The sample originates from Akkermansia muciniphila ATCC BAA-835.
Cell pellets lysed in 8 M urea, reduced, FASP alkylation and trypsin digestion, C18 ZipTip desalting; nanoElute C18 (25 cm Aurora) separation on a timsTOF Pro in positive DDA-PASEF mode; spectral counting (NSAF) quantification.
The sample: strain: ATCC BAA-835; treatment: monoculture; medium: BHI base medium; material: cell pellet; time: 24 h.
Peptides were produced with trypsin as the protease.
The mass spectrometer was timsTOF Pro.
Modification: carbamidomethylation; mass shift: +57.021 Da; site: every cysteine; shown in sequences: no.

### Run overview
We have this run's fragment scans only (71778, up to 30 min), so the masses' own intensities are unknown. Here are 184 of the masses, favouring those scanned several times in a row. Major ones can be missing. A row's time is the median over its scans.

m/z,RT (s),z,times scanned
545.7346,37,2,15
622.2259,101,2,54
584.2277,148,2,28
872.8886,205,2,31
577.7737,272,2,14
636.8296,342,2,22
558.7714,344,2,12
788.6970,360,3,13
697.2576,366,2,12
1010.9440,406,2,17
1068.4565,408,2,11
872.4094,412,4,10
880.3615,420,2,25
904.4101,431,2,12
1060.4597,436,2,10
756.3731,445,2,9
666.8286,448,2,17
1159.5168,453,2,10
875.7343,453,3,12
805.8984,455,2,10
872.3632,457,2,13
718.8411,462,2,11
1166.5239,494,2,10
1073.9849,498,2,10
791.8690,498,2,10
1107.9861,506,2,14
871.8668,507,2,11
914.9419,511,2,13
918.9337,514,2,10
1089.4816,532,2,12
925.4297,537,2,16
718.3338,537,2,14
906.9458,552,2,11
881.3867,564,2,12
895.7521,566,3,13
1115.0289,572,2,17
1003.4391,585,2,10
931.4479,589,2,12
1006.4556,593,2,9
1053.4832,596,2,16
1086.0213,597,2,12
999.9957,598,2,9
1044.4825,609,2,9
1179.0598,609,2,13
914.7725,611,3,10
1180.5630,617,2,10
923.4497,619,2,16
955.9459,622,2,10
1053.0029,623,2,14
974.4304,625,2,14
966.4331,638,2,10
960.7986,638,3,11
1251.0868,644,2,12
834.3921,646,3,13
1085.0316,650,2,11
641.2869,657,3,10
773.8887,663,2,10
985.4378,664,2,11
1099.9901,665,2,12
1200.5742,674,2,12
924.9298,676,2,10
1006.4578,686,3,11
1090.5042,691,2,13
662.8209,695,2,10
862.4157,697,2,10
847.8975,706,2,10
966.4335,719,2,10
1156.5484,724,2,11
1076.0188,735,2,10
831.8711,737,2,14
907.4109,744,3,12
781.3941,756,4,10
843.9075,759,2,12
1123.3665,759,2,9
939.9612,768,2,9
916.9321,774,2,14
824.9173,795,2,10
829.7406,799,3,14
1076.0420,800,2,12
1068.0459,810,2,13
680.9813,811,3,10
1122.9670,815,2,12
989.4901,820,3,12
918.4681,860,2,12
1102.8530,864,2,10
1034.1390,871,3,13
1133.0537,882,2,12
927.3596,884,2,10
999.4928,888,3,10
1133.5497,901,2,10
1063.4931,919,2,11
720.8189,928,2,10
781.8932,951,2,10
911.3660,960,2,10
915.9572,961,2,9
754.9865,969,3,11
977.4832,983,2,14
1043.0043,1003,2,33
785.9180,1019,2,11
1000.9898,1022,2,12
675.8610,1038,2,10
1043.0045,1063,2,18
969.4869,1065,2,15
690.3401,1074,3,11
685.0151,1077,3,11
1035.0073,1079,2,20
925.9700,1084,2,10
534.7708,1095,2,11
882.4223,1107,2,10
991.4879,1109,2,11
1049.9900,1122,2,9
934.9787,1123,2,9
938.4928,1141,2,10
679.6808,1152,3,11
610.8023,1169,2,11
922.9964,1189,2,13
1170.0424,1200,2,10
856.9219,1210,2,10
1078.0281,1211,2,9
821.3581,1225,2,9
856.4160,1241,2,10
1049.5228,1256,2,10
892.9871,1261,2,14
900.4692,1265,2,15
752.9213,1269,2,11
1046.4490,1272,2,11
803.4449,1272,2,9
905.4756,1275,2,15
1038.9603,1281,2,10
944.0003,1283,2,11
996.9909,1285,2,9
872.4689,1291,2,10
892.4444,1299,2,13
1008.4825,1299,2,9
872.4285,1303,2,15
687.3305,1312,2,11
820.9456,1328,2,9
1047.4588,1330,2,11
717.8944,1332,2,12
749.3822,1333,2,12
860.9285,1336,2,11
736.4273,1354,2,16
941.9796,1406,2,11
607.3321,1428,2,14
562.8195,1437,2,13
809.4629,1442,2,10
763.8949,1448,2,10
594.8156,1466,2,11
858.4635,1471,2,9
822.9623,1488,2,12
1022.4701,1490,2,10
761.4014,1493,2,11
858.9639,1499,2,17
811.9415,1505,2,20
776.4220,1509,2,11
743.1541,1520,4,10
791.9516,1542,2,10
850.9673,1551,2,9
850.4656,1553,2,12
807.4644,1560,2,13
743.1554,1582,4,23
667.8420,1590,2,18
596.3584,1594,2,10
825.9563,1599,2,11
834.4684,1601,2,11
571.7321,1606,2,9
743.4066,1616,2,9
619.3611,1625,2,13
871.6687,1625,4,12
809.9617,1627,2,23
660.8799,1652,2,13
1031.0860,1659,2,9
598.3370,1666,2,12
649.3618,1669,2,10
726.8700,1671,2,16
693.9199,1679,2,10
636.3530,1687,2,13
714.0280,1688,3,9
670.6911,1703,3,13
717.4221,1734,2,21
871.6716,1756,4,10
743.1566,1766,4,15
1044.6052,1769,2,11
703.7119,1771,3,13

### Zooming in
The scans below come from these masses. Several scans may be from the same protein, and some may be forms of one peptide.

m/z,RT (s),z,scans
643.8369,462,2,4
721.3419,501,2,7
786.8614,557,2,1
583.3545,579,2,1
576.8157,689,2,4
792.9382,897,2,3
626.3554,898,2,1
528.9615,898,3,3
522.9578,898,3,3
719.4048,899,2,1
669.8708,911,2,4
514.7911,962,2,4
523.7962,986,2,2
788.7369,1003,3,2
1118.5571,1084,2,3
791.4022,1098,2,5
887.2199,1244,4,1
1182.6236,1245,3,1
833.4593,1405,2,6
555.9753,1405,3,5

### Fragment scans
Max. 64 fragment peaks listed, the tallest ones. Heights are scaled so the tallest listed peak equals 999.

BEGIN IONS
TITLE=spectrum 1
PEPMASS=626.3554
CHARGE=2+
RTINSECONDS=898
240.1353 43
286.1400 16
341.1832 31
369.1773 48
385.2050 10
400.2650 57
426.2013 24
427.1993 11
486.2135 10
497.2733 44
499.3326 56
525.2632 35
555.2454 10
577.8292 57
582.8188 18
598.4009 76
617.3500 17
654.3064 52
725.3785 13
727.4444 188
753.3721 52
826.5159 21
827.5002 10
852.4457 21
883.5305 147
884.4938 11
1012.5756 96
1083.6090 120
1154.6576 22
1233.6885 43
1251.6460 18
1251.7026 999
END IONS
Possible identities:
1) PAAEGVEVVKPR: very high
Peak assignments: 240.14 [b3], 286.14 [internal-EGV], 341.18 [a4], 369.18 [b4], 385.21 [internal-GVEV], 400.27 [y3], 426.20 [b5], 497.27 [a6], 499.33 [y4], 525.26 [b6], 577.83 [y11++], 598.40 [y5], 617.35 [parent-H2O++], 654.31 [b7], 725.38 [a8], 727.44 [y6], 753.37 [b8], 826.52 [y7], 852.45 [b9], 883.53 [y8], 1012.58 [y9], 1083.61 [y10], 1154.66 [y11], 1251.70 [parent]

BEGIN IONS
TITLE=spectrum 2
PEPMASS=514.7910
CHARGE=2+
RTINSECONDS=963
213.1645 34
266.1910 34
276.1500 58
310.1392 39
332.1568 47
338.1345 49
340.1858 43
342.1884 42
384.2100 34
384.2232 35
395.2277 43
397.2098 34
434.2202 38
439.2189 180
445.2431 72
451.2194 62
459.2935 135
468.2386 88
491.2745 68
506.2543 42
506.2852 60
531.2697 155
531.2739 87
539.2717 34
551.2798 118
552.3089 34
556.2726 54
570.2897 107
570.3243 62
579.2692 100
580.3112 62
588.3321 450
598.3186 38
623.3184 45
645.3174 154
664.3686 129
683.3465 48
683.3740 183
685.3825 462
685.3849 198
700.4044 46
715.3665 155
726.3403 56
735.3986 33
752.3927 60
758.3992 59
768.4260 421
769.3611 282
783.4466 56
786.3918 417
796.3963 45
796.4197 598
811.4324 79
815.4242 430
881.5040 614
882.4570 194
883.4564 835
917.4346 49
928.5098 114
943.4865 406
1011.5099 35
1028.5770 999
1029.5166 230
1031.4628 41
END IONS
Possible identities:
1) FLT[-18.0106]PELQAK: high
Peak assignments: 310.14 [internal-T[-18.0106]PE], 340.19 [internal-PEL], 459.29 [y4], 570.29 [b5], 570.32 [y5-H2O], 588.33 [y5], 683.37 [b6], 685.38 [y6], 768.43 [y7], 811.43 [b7], 881.50 [y8], 1028.58 [parent]

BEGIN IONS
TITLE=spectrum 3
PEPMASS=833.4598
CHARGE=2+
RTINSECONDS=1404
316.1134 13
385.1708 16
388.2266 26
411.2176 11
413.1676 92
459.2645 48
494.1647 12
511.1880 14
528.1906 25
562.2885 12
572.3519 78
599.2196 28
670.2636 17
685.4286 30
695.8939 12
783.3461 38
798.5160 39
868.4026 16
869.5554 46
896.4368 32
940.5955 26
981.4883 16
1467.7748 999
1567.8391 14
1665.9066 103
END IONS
Possible identities:
1) VVPDAEDAALLLANVR: very high
Peak assignments: 316.11 [internal-DAE], 388.23 [y3], 411.22 [b4], 413.17 [internal-PDAE], 459.26 [y4], 528.19 [internal-PDAED], 572.35 [y5], 685.43 [y6], 798.52 [y7], 868.40 [b9], 869.56 [y8], 940.60 [y9], 981.49 [b10], 1467.77 [y14], 1665.91 [parent]

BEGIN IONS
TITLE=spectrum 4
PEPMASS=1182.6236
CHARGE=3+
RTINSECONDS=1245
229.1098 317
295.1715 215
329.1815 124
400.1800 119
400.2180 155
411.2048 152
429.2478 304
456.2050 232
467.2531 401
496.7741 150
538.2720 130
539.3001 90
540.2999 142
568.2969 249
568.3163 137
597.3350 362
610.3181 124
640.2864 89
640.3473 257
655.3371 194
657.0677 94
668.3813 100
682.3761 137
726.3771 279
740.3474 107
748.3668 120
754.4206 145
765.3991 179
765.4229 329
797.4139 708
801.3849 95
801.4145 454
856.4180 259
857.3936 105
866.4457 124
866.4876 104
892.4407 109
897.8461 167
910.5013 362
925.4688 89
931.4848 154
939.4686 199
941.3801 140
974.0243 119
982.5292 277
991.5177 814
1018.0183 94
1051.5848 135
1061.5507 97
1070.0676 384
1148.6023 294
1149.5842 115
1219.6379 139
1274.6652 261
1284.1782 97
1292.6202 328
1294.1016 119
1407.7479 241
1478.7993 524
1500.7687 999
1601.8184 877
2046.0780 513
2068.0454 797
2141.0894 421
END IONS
Possible identities:
1) ALAEAQAAALAQAAGVAPAAVQTPEPSVPEPAPAGGAPK: high
Peak assignments: 329.18 [internal-VQT], 400.18 [internal-AEAQ], 400.22 [internal-AVQT], 429.25 [y5], 456.21 [internal-QTPE], 597.34 [y7], 655.34 [b7], 668.38 [y8], 726.38 [b8], 765.42 [y9], 797.41 [b9], 801.41 [y17++], 910.50 [b10], 991.52 [y11], 1061.55 [y23-NH3++], 1070.07 [y23++], 1274.67 [y14], 1407.75 [b16], 1478.80 [b17], 1500.77 [y16], 1601.82 [y17], 2046.08 [b23], 2068.05 [y22]

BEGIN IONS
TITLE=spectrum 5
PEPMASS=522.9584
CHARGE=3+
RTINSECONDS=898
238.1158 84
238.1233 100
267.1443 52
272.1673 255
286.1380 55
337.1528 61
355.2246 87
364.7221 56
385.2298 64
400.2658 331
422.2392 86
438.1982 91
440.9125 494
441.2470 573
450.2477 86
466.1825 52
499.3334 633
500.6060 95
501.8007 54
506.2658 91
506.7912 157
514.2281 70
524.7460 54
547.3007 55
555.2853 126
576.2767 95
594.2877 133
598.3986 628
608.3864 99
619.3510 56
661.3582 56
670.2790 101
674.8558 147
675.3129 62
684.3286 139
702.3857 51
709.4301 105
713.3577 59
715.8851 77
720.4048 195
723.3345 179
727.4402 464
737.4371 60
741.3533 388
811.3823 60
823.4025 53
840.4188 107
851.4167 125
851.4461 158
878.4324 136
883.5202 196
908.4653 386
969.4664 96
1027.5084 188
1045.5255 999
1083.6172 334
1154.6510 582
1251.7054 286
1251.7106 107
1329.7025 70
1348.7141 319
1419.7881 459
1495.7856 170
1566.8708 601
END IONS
Relative to scan 1, the neutral mass is about 315.16 Da heavier. Recurring here: that scan's y3, y4, y5, y6, y8, y10 and y11. Moved by the same mass: that scan's b3 to 555.29 (b6 here), b4 to 684.33 (b7 here), b5 to 741.35 (b8 here), b6 to 840.42 (b9 here), b7 to 969.47 (b10 here).
Possible identities:
1) FVS[-18.0106]PAAEGVEVVKPR: high
Peak assignments: 238.12 [internal-S[-18.0106]PA], 272.17 [y2], 286.14 [internal-EGV], 355.22 [y6-H2O++], 400.27 [y3], 440.91 [y13+++], 441.25 [y13+++ isotope], 499.33 [y4], 506.79 [y9++], 555.29 [b6], 598.40 [y5], 684.33 [b7], 709.43 [y6-H2O], 713.36 [a8], 723.33 [b8-H2O], 727.44 [y6], 741.35 [b8], 840.42 [b9], 883.52 [y8], 969.47 [b10], 1083.62 [y10], 1154.65 [y11], 1251.71 [y12], 1419.79 [y14]

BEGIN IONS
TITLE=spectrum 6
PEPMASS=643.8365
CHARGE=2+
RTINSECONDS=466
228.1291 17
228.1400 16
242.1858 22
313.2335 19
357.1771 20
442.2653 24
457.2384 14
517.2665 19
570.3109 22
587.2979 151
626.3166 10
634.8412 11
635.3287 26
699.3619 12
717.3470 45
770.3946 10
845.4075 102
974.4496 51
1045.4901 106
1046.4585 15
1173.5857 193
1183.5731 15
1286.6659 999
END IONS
Possible identities:
1) IKAEQEAAEAAR: very high
Peak assignments: 242.19 [b2], 442.27 [b4], 457.24 [internal-KAEQ], 517.27 [y5], 587.30 [y11++], 634.84 [parent-H2O++], 635.33 [parent-NH3++], 699.36 [b6], 717.35 [y7], 770.39 [b7], 845.41 [y8], 974.45 [y9], 1045.49 [y10], 1173.59 [y11], 1286.67 [parent]

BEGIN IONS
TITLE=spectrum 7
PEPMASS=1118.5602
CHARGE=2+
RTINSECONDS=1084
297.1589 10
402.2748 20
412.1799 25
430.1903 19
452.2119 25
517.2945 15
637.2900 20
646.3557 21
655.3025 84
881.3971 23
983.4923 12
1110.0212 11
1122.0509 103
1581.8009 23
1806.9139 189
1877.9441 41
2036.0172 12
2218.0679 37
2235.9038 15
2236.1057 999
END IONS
Possible identities:
1) EAASAPQPEPSVDAQIQDALAK: high
Peak assignments: 412.18 [b5-H2O], 430.19 [b5], 452.21 [internal-PQPE], 517.29 [y5], 637.29 [b7-H2O], 655.30 [b7], 881.40 [b9], 1581.80 [y15], 1806.91 [y17], 1877.94 [y18], 2036.02 [y20], 2236.11 [parent]

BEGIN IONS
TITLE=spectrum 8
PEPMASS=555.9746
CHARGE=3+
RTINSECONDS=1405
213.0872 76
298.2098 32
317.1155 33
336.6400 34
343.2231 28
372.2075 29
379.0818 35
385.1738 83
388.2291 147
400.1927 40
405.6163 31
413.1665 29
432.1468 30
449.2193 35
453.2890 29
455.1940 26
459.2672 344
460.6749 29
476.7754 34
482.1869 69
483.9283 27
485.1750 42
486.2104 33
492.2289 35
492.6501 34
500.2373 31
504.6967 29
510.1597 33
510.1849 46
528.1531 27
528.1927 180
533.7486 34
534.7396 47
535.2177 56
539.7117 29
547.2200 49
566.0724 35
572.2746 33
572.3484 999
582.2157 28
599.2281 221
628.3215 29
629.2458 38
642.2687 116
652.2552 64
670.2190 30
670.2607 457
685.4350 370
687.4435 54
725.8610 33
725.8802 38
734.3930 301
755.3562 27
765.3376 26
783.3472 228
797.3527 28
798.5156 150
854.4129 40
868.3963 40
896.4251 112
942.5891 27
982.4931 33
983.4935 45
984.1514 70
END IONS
Same neutral mass as scan 3, in a different charge state and at about the same time. Shared peaks include that scan's b9, y3, y4, y5, y6 and y7.
Possible identities:
1) VVPDAEDAALLLANVR: high
Peak assignments: 213.09 [internal-PD], 298.21 [internal-ALL], 343.22 [y6++], 388.23 [y3], 413.17 [internal-PDAE], 459.27 [y4], 528.19 [internal-PDAED], 572.35 [y5], 599.23 [internal-PDAEDA], 685.44 [y6], 725.88 [y14-NH3++], 734.39 [y14++], 798.52 [y7], 868.40 [b9]

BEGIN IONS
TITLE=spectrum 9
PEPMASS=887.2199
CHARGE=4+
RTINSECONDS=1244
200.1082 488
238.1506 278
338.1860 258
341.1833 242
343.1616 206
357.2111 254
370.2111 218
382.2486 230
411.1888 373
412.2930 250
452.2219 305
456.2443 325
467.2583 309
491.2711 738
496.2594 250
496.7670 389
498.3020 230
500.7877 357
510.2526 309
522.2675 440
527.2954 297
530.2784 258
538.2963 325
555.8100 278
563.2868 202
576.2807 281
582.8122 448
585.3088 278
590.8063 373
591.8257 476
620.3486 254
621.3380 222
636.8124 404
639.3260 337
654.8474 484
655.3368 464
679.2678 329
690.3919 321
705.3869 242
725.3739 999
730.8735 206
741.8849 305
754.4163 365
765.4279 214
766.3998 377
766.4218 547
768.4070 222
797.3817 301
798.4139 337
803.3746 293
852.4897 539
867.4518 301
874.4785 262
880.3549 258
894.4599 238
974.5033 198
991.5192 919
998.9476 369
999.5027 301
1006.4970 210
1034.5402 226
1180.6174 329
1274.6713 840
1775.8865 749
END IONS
Same neutral mass as scan 4, at another charge and at about the same time. Recurring here: scan 4's b7, y9, y11 and y14.
Possible identities:
1) ALAEAQAAALAQAAGVAPAAVQTPEPSVPEPAPAGGAPK: low
Peak assignments: 238.15 [b3-H2O], 411.19 [internal-PEPS], 456.24 [b5], 467.26 [internal-PAAVQ], 496.26 [y11++], 510.25 [internal-PEPSV], 655.34 [b7], 741.88 [y16-H2O++], 765.43 [y9], 894.46 [y10], 974.50 [y11-NH3], 991.52 [y11], 1034.54 [y22++], 1180.62 [b13], 1274.67 [y14]

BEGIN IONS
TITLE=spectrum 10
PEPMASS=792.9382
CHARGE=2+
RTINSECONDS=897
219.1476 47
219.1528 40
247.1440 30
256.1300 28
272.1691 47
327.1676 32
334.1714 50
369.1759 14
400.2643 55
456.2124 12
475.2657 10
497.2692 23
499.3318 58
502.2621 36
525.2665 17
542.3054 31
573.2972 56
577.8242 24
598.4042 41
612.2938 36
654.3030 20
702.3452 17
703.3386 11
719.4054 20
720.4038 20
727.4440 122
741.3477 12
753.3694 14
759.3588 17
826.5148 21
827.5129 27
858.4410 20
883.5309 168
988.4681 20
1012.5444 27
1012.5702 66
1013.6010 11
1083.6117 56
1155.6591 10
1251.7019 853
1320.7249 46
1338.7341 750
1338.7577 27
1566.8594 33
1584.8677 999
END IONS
Compared with scan 5, the neutral mass is about 18.01 Da heavier. The peaks in common include that scan's y2, y3, y4, y5, y6, y8, y10 and y12. Moved by the same mass: scan 5's b6 to 573.30, b7 to 702.35, b8 to 759.36, b9 to 858.44.
Possible identities:
1) FVSPAAEGVEVVKPR: very high
Peak assignments: 219.15 [a2], 247.14 [b2], 256.13 [internal-SPA], 272.17 [y2], 334.17 [b3], 369.18 [internal-PAAE], 400.26 [y3], 499.33 [y4], 502.26 [b5], 525.27 [internal-PAAEGV], 542.31 [y10++], 573.30 [b6], 577.82 [y11++], 598.40 [y5], 702.35 [b7], 719.41 [y14++], 727.44 [y6], 741.35 [b8-H2O], 759.36 [b8], 826.51 [y7], 858.44 [b9], 883.53 [y8], 1012.57 [y9], 1083.61 [y10], 1251.70 [y12], 1320.72 [y13-H2O], 1338.73 [y13], 1584.87 [parent]

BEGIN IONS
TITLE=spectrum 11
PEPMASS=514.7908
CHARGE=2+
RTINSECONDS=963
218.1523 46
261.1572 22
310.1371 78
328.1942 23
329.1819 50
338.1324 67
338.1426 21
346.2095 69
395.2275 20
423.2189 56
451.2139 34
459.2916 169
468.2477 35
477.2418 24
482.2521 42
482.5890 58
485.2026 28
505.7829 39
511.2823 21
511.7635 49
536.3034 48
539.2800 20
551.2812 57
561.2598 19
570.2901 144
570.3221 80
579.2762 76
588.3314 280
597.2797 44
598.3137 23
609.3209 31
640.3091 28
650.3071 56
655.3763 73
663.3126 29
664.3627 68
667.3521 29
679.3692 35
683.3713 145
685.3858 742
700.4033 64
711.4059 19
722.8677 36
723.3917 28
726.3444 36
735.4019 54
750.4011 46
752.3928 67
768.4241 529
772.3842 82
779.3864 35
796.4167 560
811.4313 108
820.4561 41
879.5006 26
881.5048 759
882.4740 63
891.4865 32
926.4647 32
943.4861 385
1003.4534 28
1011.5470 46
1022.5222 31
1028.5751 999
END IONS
Same precursor as scan 2 and at about the same time. Recurring here: that scan's b5, b6, b7, y4, y5, y6, y7 and y8.
Possible identities:
1) FLT[-18.0106]PELQAK: high
Peak assignments: 218.15 [y2], 261.16 [b2], 310.14 [internal-T[-18.0106]PE], 328.19 [y3-H2O], 329.18 [y3-NH3], 346.21 [y3], 423.22 [internal-LT[-18.0106]PE], 459.29 [y4], 505.78 [parent-H2O++], 539.28 [internal-PELQA], 570.29 [b5], 570.32 [y5-H2O], 588.33 [y5], 655.38 [a6], 683.37 [b6], 685.39 [y6], 750.40 [y7-H2O], 768.42 [y7], 811.43 [b7], 881.50 [y8], 882.47 [b8], 1028.58 [parent]

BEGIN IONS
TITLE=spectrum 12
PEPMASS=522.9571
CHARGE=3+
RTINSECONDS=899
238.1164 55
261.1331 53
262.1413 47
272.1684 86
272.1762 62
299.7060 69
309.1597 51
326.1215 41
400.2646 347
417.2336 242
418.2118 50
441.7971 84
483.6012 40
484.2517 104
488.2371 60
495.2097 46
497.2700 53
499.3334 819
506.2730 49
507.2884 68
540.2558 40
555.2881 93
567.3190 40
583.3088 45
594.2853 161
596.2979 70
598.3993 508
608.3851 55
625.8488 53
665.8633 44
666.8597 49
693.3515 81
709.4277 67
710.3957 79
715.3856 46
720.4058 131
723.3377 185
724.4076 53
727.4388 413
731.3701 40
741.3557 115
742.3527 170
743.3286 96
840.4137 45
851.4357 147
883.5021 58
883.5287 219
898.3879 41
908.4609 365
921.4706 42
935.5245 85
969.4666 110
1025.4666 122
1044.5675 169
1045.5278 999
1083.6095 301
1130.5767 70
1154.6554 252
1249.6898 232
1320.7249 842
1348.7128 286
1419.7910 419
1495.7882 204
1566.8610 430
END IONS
The same precursor as scan 5 and at about the same time. The peaks in common include that scan's y3, y4, y5, y6, y8, y10, y11 and y14.
Possible identities:
1) FVS[-18.0106]PAAEGVEVVKPR: high
Peak assignments: 238.12 [internal-S[-18.0106]PA], 272.17 [y2], 299.71 [y5++], 400.26 [y3], 484.25 [b5], 499.33 [y4], 555.29 [b6], 598.40 [y5], 709.43 [y6-H2O], 710.40 [y14++], 723.34 [b8-H2O], 727.44 [y6], 741.36 [b8], 840.41 [b9], 883.53 [y8], 969.47 [b10], 1083.61 [y10], 1154.66 [y11], 1320.72 [y13], 1419.79 [y14], 1566.86 [parent]

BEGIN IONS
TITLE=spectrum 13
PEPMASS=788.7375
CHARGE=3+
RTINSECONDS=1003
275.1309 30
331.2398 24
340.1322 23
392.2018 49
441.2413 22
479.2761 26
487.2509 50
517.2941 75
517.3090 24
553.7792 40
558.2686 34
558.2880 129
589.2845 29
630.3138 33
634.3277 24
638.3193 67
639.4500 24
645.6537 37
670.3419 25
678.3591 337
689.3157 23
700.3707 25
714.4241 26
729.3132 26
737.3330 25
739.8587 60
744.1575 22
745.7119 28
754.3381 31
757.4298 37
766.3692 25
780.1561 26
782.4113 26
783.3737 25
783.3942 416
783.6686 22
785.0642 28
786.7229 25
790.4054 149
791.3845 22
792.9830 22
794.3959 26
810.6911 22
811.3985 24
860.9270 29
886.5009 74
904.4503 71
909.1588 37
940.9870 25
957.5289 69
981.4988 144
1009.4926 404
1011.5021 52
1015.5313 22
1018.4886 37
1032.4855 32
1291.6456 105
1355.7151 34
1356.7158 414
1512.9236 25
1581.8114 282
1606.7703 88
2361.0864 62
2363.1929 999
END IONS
Against scan 7, this peptide measures about 128.08 Da heavier. The peaks in common include that scan's y5 and y15. Moved by the same mass: that scan's b5 to 558.29 (b6 here), b7 to 783.39 (b8 here), b9 to 1009.49 (b10 here).
Possible identities:
1) KEAASAPQPEPSVDAQIQDALAK: high
Peak assignments: 331.24 [y3], 392.20 [b8++], 479.28 [y9++], 487.25 [b5], 517.29 [y5], 553.78 [b11++], 558.29 [b6], 638.32 [b7-NH3], 678.36 [y13++], 739.86 [b15++], 766.37 [b8-NH3], 782.41 [y15-H2O++], 783.39 [b8], 886.50 [y8], 957.53 [y9], 981.50 [a10], 1009.49 [b10], 1355.72 [y13], 1581.81 [y15], 1606.77 [b16]

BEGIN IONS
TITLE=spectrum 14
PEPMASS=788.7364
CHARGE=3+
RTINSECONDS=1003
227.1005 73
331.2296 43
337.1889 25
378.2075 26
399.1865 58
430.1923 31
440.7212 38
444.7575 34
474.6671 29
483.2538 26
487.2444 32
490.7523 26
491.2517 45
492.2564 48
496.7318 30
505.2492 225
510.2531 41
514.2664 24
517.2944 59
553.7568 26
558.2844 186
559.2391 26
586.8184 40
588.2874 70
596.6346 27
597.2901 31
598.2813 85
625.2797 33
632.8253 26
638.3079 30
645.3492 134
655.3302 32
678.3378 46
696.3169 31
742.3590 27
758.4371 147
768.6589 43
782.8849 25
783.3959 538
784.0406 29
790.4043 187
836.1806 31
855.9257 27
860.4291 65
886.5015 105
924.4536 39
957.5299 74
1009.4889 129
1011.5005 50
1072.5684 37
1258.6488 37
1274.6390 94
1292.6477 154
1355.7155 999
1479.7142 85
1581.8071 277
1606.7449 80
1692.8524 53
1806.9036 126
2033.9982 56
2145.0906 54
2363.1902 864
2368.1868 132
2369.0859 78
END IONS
Same precursor as scan 13 and at about the same time. The peaks in common include scan 13's b8, b10, b16, y5, y8, y9, y13 and y15.
Possible identities:
1) KEAASAPQPEPSVDAQIQDALAK: very high
Peak assignments: 227.10 [internal-PE], 331.23 [y3], 399.19 [internal-PSVD], 440.72 [b9++], 487.24 [b5], 496.73 [b10-NH3++], 505.25 [b10++], 510.25 [internal-PEPSV], 517.29 [y5], 558.28 [b6], 588.29 [b12-H2O++], 597.29 [b12++], 598.28 [internal-PSVDAQ], 625.28 [internal-PEPSVD], 638.31 [b7-NH3], 645.35 [y6], 655.33 [b7], 758.44 [y7], 782.88 [y15-NH3++], 783.40 [b8], 860.43 [b17++], 886.50 [y8], 924.45 [b18++], 957.53 [y9], 1009.49 [b10], 1072.57 [y10], 1258.65 [y12], 1274.64 [b13-H2O], 1292.65 [b13], 1355.72 [y13], 1581.81 [y15], 1606.74 [b16], 1692.85 [y16-NH3], 1806.90 [y17], 2034.00 [b20]

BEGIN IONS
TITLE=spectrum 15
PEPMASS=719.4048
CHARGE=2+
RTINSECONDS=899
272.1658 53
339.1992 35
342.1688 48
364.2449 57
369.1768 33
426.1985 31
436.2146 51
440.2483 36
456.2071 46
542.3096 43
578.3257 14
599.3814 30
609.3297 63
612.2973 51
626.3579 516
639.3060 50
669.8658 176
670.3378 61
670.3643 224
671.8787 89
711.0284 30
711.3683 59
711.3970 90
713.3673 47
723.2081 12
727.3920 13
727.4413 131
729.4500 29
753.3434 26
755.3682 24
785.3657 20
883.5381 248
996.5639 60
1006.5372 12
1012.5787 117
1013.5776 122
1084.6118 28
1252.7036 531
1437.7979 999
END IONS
Against scan 10, this peptide measures about 147.07 Da lighter. Shared peaks include scan 10's y6, y8, y9 and y10++. Moved by the same mass: that scan's b8 to 612.30 (b7 here), b9 to 711.37 (b8 here).
Possible identities:
1) VSPAAEGVEVVKPR: very high
Peak assignments: 369.18 [internal-PAAE], 426.20 [internal-PAAEG], 542.31 [y10++], 612.30 [b7], 626.36 [y12++], 669.87 [y13++], 670.36 [y13++ isotope], 711.37 [b8], 727.44 [y6], 883.54 [y8], 1012.58 [y9], 1013.58 [y9 isotope], 1437.80 [parent]

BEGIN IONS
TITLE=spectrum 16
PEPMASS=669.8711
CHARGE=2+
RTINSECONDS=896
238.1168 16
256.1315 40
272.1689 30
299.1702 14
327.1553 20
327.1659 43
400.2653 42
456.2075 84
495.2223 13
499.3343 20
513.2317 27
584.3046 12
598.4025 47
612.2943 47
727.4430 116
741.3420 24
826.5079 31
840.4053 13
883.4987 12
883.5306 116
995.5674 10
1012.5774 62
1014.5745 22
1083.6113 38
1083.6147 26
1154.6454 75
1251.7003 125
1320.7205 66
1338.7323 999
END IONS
Against scan 1, this peptide measures about 87.03 Da heavier. Shared peaks include scan 1's y4, y5, y6, y7, y8, y9, y10 and y11. Shifted by that mass: scan 1's b3 to 327.17 (b4 here), b4 to 456.21 (b5 here), b5 to 513.23 (b6 here), b6 to 612.29 (b7 here), b7 to 741.34 (b8 here).
Possible identities:
1) SPAAEGVEVVKPR: very high
Peak assignments: 238.12 [b3-H2O], 256.13 [b3], 272.17 [y2], 299.17 [a4], 327.17 [b4], 400.27 [y3], 456.21 [b5], 495.22 [b6-H2O], 499.33 [y4], 513.23 [b6], 584.30 [a7], 598.40 [y5], 612.29 [b7], 727.44 [y6], 741.34 [b8], 826.51 [y7], 840.41 [b9], 883.53 [y8], 1012.58 [y9], 1083.61 [y10], 1154.65 [y11], 1251.70 [y12], 1338.73 [parent]

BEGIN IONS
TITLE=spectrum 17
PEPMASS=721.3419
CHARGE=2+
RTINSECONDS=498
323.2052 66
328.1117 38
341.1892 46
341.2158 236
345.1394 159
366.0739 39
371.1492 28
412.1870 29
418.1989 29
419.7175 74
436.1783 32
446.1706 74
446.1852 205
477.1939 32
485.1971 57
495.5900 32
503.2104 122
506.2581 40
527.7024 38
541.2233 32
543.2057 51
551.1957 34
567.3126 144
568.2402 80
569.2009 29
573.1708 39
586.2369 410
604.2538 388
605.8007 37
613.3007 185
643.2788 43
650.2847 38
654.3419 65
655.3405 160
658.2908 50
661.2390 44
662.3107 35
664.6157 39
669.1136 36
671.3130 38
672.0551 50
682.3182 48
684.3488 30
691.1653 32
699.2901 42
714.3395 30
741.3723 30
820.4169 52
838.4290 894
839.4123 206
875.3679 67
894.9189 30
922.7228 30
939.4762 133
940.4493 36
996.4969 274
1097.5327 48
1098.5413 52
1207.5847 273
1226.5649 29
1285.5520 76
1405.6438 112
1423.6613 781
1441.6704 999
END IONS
Possible identities:
1) TDQTGTPSSPEPPK: very high
Peak assignments: 323.21 [y3-H2O], 328.11 [b3-NH3], 341.22 [y3], 345.14 [b3], 419.72 [y8++], 446.19 [b4], 485.20 [b5-H2O], 503.21 [b5], 567.31 [y5], 586.24 [b6-H2O], 604.25 [b6], 613.30 [y12++], 654.34 [y6], 662.31 [y13-NH3++], 741.37 [y7], 820.42 [y8-H2O], 838.43 [y8], 875.37 [b9], 939.48 [y9], 996.50 [y10], 1097.53 [y11], 1098.54 [y11 isotope], 1207.58 [y12-H2O], 1441.67 [parent]

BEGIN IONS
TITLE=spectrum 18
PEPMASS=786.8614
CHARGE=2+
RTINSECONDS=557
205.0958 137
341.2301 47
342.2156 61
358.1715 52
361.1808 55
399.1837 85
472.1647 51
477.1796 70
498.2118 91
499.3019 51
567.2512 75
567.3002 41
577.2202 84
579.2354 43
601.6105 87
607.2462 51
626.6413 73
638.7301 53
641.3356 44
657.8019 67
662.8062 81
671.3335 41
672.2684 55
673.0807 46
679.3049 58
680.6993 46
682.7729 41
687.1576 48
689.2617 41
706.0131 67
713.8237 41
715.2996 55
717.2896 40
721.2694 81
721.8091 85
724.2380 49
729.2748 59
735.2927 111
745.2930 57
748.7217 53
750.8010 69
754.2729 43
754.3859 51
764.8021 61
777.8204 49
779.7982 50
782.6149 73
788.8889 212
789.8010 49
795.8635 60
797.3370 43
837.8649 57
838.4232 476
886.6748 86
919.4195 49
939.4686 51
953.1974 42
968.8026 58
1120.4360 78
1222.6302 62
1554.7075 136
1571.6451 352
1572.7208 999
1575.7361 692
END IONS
Compared with scan 17, the neutral mass is about 131.04 Da heavier. Shared peaks include that scan's y8 and y9. Shifted by that mass: scan 17's b4 to 577.22 (b5 here), b6 to 735.29 (b7 here).
Possible identities:
1) MTDQTGTPSSPEPPK: low
Peak assignments: 577.22 [b5], 717.29 [b7-H2O], 735.29 [b7], 838.42 [y8], 939.47 [y9], 1572.72 [parent]

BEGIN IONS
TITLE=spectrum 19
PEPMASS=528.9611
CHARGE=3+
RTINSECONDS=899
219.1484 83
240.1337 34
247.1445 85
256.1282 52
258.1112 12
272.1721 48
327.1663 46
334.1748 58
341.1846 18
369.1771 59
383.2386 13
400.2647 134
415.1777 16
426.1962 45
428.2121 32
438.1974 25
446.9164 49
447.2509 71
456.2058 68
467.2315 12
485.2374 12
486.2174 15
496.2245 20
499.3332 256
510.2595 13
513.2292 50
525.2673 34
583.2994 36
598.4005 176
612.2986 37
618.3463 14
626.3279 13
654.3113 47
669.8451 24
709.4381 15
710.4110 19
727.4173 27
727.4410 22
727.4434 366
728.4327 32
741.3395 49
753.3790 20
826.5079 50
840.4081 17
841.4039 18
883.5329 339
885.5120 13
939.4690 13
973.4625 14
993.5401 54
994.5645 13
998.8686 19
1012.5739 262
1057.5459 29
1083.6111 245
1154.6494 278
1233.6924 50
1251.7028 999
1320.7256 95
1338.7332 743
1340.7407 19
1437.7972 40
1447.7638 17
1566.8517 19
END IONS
Same neutral mass as scan 10, at another charge and at about the same time. Shared peaks include scan 10's y5, y6, y7, y8, y9, y10, y12 and y13.
Possible identities:
1) FVSPAAEGVEVVKPR: very high
Peak assignments: 219.15 [a2], 240.13 [internal-PAA], 247.14 [b2], 256.13 [internal-SPA], 272.17 [y2], 327.17 [internal-SPAA], 334.17 [b3], 369.18 [internal-PAAE], 383.24 [y3-NH3], 400.26 [y3], 415.18 [internal-EGVE], 426.20 [internal-PAAEG], 446.92 [y13+++], 447.25 [y13+++ isotope], 499.33 [y4], 525.27 [internal-PAAEGV], 598.40 [y5], 709.44 [y6-H2O], 710.41 [y6-NH3], 727.44 [y6], 826.51 [y7], 883.53 [y8], 994.56 [y9-H2O], 1012.57 [y9], 1083.61 [y10], 1154.65 [y11], 1233.69 [y12-H2O], 1251.70 [y12], 1320.73 [y13-H2O], 1338.73 [y13], 1437.80 [y14]

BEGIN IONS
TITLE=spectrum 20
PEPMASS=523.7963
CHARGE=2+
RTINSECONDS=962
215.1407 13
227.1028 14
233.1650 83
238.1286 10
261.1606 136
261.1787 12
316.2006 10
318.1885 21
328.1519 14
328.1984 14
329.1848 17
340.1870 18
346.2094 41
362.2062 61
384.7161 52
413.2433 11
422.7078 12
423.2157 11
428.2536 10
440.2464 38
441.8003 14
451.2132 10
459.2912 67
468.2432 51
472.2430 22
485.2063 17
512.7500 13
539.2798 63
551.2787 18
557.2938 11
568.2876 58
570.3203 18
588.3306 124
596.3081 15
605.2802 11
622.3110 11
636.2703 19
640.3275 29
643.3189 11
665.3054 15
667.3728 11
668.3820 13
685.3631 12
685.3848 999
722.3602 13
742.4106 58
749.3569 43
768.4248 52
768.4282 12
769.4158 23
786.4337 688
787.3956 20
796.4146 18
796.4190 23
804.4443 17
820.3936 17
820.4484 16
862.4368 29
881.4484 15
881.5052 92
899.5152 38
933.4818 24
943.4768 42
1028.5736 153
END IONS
Compared with scan 2, this peptide measures about 18.01 Da heavier. Recurring here: scan 2's y4, y5 and y6. Shifted by that mass: scan 2's y7 to 786.43, y8 to 899.52.
Possible identities:
1) FLTPELQAK: very high
Peak assignments: 227.10 [internal-PE], 233.17 [a2], 261.16 [b2], 328.15 [internal-TPE], 328.20 [y3-H2O], 329.18 [y3-NH3], 340.19 [internal-PEL], 346.21 [y3], 362.21 [b3], 384.72 [y7-H2O++], 459.29 [y4], 468.24 [internal-PELQ], 539.28 [internal-PELQA], 570.32 [y5-H2O], 588.33 [y5], 667.37 [y6-H2O], 685.38 [y6], 768.42 [y7-H2O], 786.43 [y7], 881.51 [y8-H2O], 899.52 [y8]

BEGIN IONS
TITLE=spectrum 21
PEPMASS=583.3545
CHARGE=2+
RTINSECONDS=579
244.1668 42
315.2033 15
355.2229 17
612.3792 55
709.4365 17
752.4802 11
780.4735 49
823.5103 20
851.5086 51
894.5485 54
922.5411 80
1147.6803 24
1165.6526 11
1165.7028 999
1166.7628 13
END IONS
Possible identities:
1) RLVTAAPAAAPK: high
Peak assignments: 244.17 [y2], 315.20 [y3], 355.22 [b7++], 612.38 [b6], 709.44 [b7], 752.48 [a8], 780.47 [b8], 823.51 [a9], 851.51 [b9], 894.55 [a10], 922.54 [b10], 1165.70 [parent]

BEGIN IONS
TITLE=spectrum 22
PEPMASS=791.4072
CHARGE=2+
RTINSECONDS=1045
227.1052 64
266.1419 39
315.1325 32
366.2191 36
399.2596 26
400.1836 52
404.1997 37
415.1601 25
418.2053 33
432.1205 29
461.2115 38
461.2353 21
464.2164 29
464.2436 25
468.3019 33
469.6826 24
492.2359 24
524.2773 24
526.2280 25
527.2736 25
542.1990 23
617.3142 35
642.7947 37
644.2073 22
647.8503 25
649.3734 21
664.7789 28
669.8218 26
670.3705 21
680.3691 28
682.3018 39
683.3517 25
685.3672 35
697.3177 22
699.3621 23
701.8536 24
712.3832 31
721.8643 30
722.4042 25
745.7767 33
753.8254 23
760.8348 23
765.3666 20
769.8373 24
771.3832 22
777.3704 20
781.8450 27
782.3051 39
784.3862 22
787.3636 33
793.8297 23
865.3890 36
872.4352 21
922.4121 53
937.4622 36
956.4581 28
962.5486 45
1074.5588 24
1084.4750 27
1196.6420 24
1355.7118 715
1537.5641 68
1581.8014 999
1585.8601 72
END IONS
Possible identities: no reliable match

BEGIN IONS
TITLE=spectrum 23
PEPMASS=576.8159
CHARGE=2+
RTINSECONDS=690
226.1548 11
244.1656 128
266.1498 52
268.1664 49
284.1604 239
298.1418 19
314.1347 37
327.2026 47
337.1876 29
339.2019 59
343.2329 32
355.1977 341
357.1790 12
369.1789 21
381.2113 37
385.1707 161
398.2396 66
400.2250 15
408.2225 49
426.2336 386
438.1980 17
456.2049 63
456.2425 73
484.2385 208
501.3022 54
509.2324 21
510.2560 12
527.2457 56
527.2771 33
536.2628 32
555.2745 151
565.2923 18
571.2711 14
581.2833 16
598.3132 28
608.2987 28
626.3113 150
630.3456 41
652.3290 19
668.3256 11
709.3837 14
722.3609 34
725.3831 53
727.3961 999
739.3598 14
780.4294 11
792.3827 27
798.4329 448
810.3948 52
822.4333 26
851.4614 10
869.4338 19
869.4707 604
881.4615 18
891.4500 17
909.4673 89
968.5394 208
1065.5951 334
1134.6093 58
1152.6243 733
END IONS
Possible identities:
1) SPVAAPESAVPK: very high
Peak assignments: 226.15 [y2-H2O], 244.17 [y2], 266.15 [b3-H2O], 268.17 [internal-PVA], 284.16 [b3], 298.14 [internal-APE], 314.13 [internal-PES], 327.20 [a4], 337.19 [b4-H2O], 339.20 [internal-PVAA], 343.23 [y3], 355.20 [b4], 369.18 [internal-AAPE], 385.17 [internal-APES], 398.24 [a5], 408.22 [b5-H2O], 426.23 [b5], 484.24 [internal-PESAV], 501.30 [y5], 630.35 [y6], 652.33 [b7], 709.38 [y7-H2O], 727.40 [y7], 739.36 [b8], 780.43 [y8-H2O], 792.38 [b9-H2O], 798.43 [y8], 810.39 [b9], 851.46 [y9-H2O], 869.47 [y9], 891.45 [b10-H2O], 909.47 [b10], 968.54 [y10], 1065.60 [y11], 1152.62 [parent]

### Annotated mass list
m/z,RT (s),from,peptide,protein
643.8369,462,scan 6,IKAEQEAAEAAR,Uncharacterized protein (B2ULS6)
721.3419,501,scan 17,TDQTGTPSSPEPPK,Uncharacterized protein (B2ULS6)
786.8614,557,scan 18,MTDQTGTPSSPEPPK (uncertain),"Uncharacterized protein (B2ULS6), if the peptide is right"
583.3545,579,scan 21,RLVTAAPAAAPK,Uncharacterized protein (B2ULS6)
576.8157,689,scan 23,SPVAAPESAVPK,Uncharacterized protein (B2ULS6)
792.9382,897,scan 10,FVSPAAEGVEVVKPR,Uncharacterized protein (B2ULS6)
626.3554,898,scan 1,PAAEGVEVVKPR,Uncharacterized protein (B2ULS6)
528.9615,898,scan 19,FVSPAAEGVEVVKPR,Uncharacterized protein (B2ULS6)
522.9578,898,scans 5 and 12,FVS[-18.0106]PAAEGVEVVKPR,Uncharacterized protein (B2ULS6)
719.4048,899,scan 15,VSPAAEGVEVVKPR,Uncharacterized protein (B2ULS6)
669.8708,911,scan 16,SPAAEGVEVVKPR,Uncharacterized protein (B2ULS6)
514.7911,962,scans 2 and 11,FLT[-18.0106]PELQAK,Uncharacterized protein (B2ULS6)
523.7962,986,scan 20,FLTPELQAK,Uncharacterized protein (B2ULS6)
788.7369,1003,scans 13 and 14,KEAASAPQPEPSVDAQIQDALAK,Uncharacterized protein (B2ULS6)
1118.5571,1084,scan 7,EAASAPQPEPSVDAQIQDALAK,Uncharacterized protein (B2ULS6)
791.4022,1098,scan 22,unlabelled,-
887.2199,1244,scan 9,ALAEAQAAALAQAAGVAPAAVQTPEPSVPEPAPAGGAPK (uncertain),"Uncharacterized protein (B2ULS6), if the peptide is right"
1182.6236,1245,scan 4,ALAEAQAAALAQAAGVAPAAVQTPEPSVPEPAPAGGAPK,Uncharacterized protein (B2ULS6)
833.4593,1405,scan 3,VVPDAEDAALLLANVR,Uncharacterized protein (B2ULS6)
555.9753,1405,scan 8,VVPDAEDAALLLANVR,Uncharacterized protein (B2ULS6)

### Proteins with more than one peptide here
- Scans 1, 2, 3, 4, 5, 6, 7, 8, 10, 11, 12, 13, 14, 15, 16, 17, 19, 20, 21 and 23: 13 peptides of Uncharacterized protein (Amuc_0126, B2ULS6). These scans cover residues 2-15, 19-30, 33-56, 109-120, 146-168, 175-213, 229-240 and 374-389 of its 769 residues. Scans 9 and 18 may belong here too.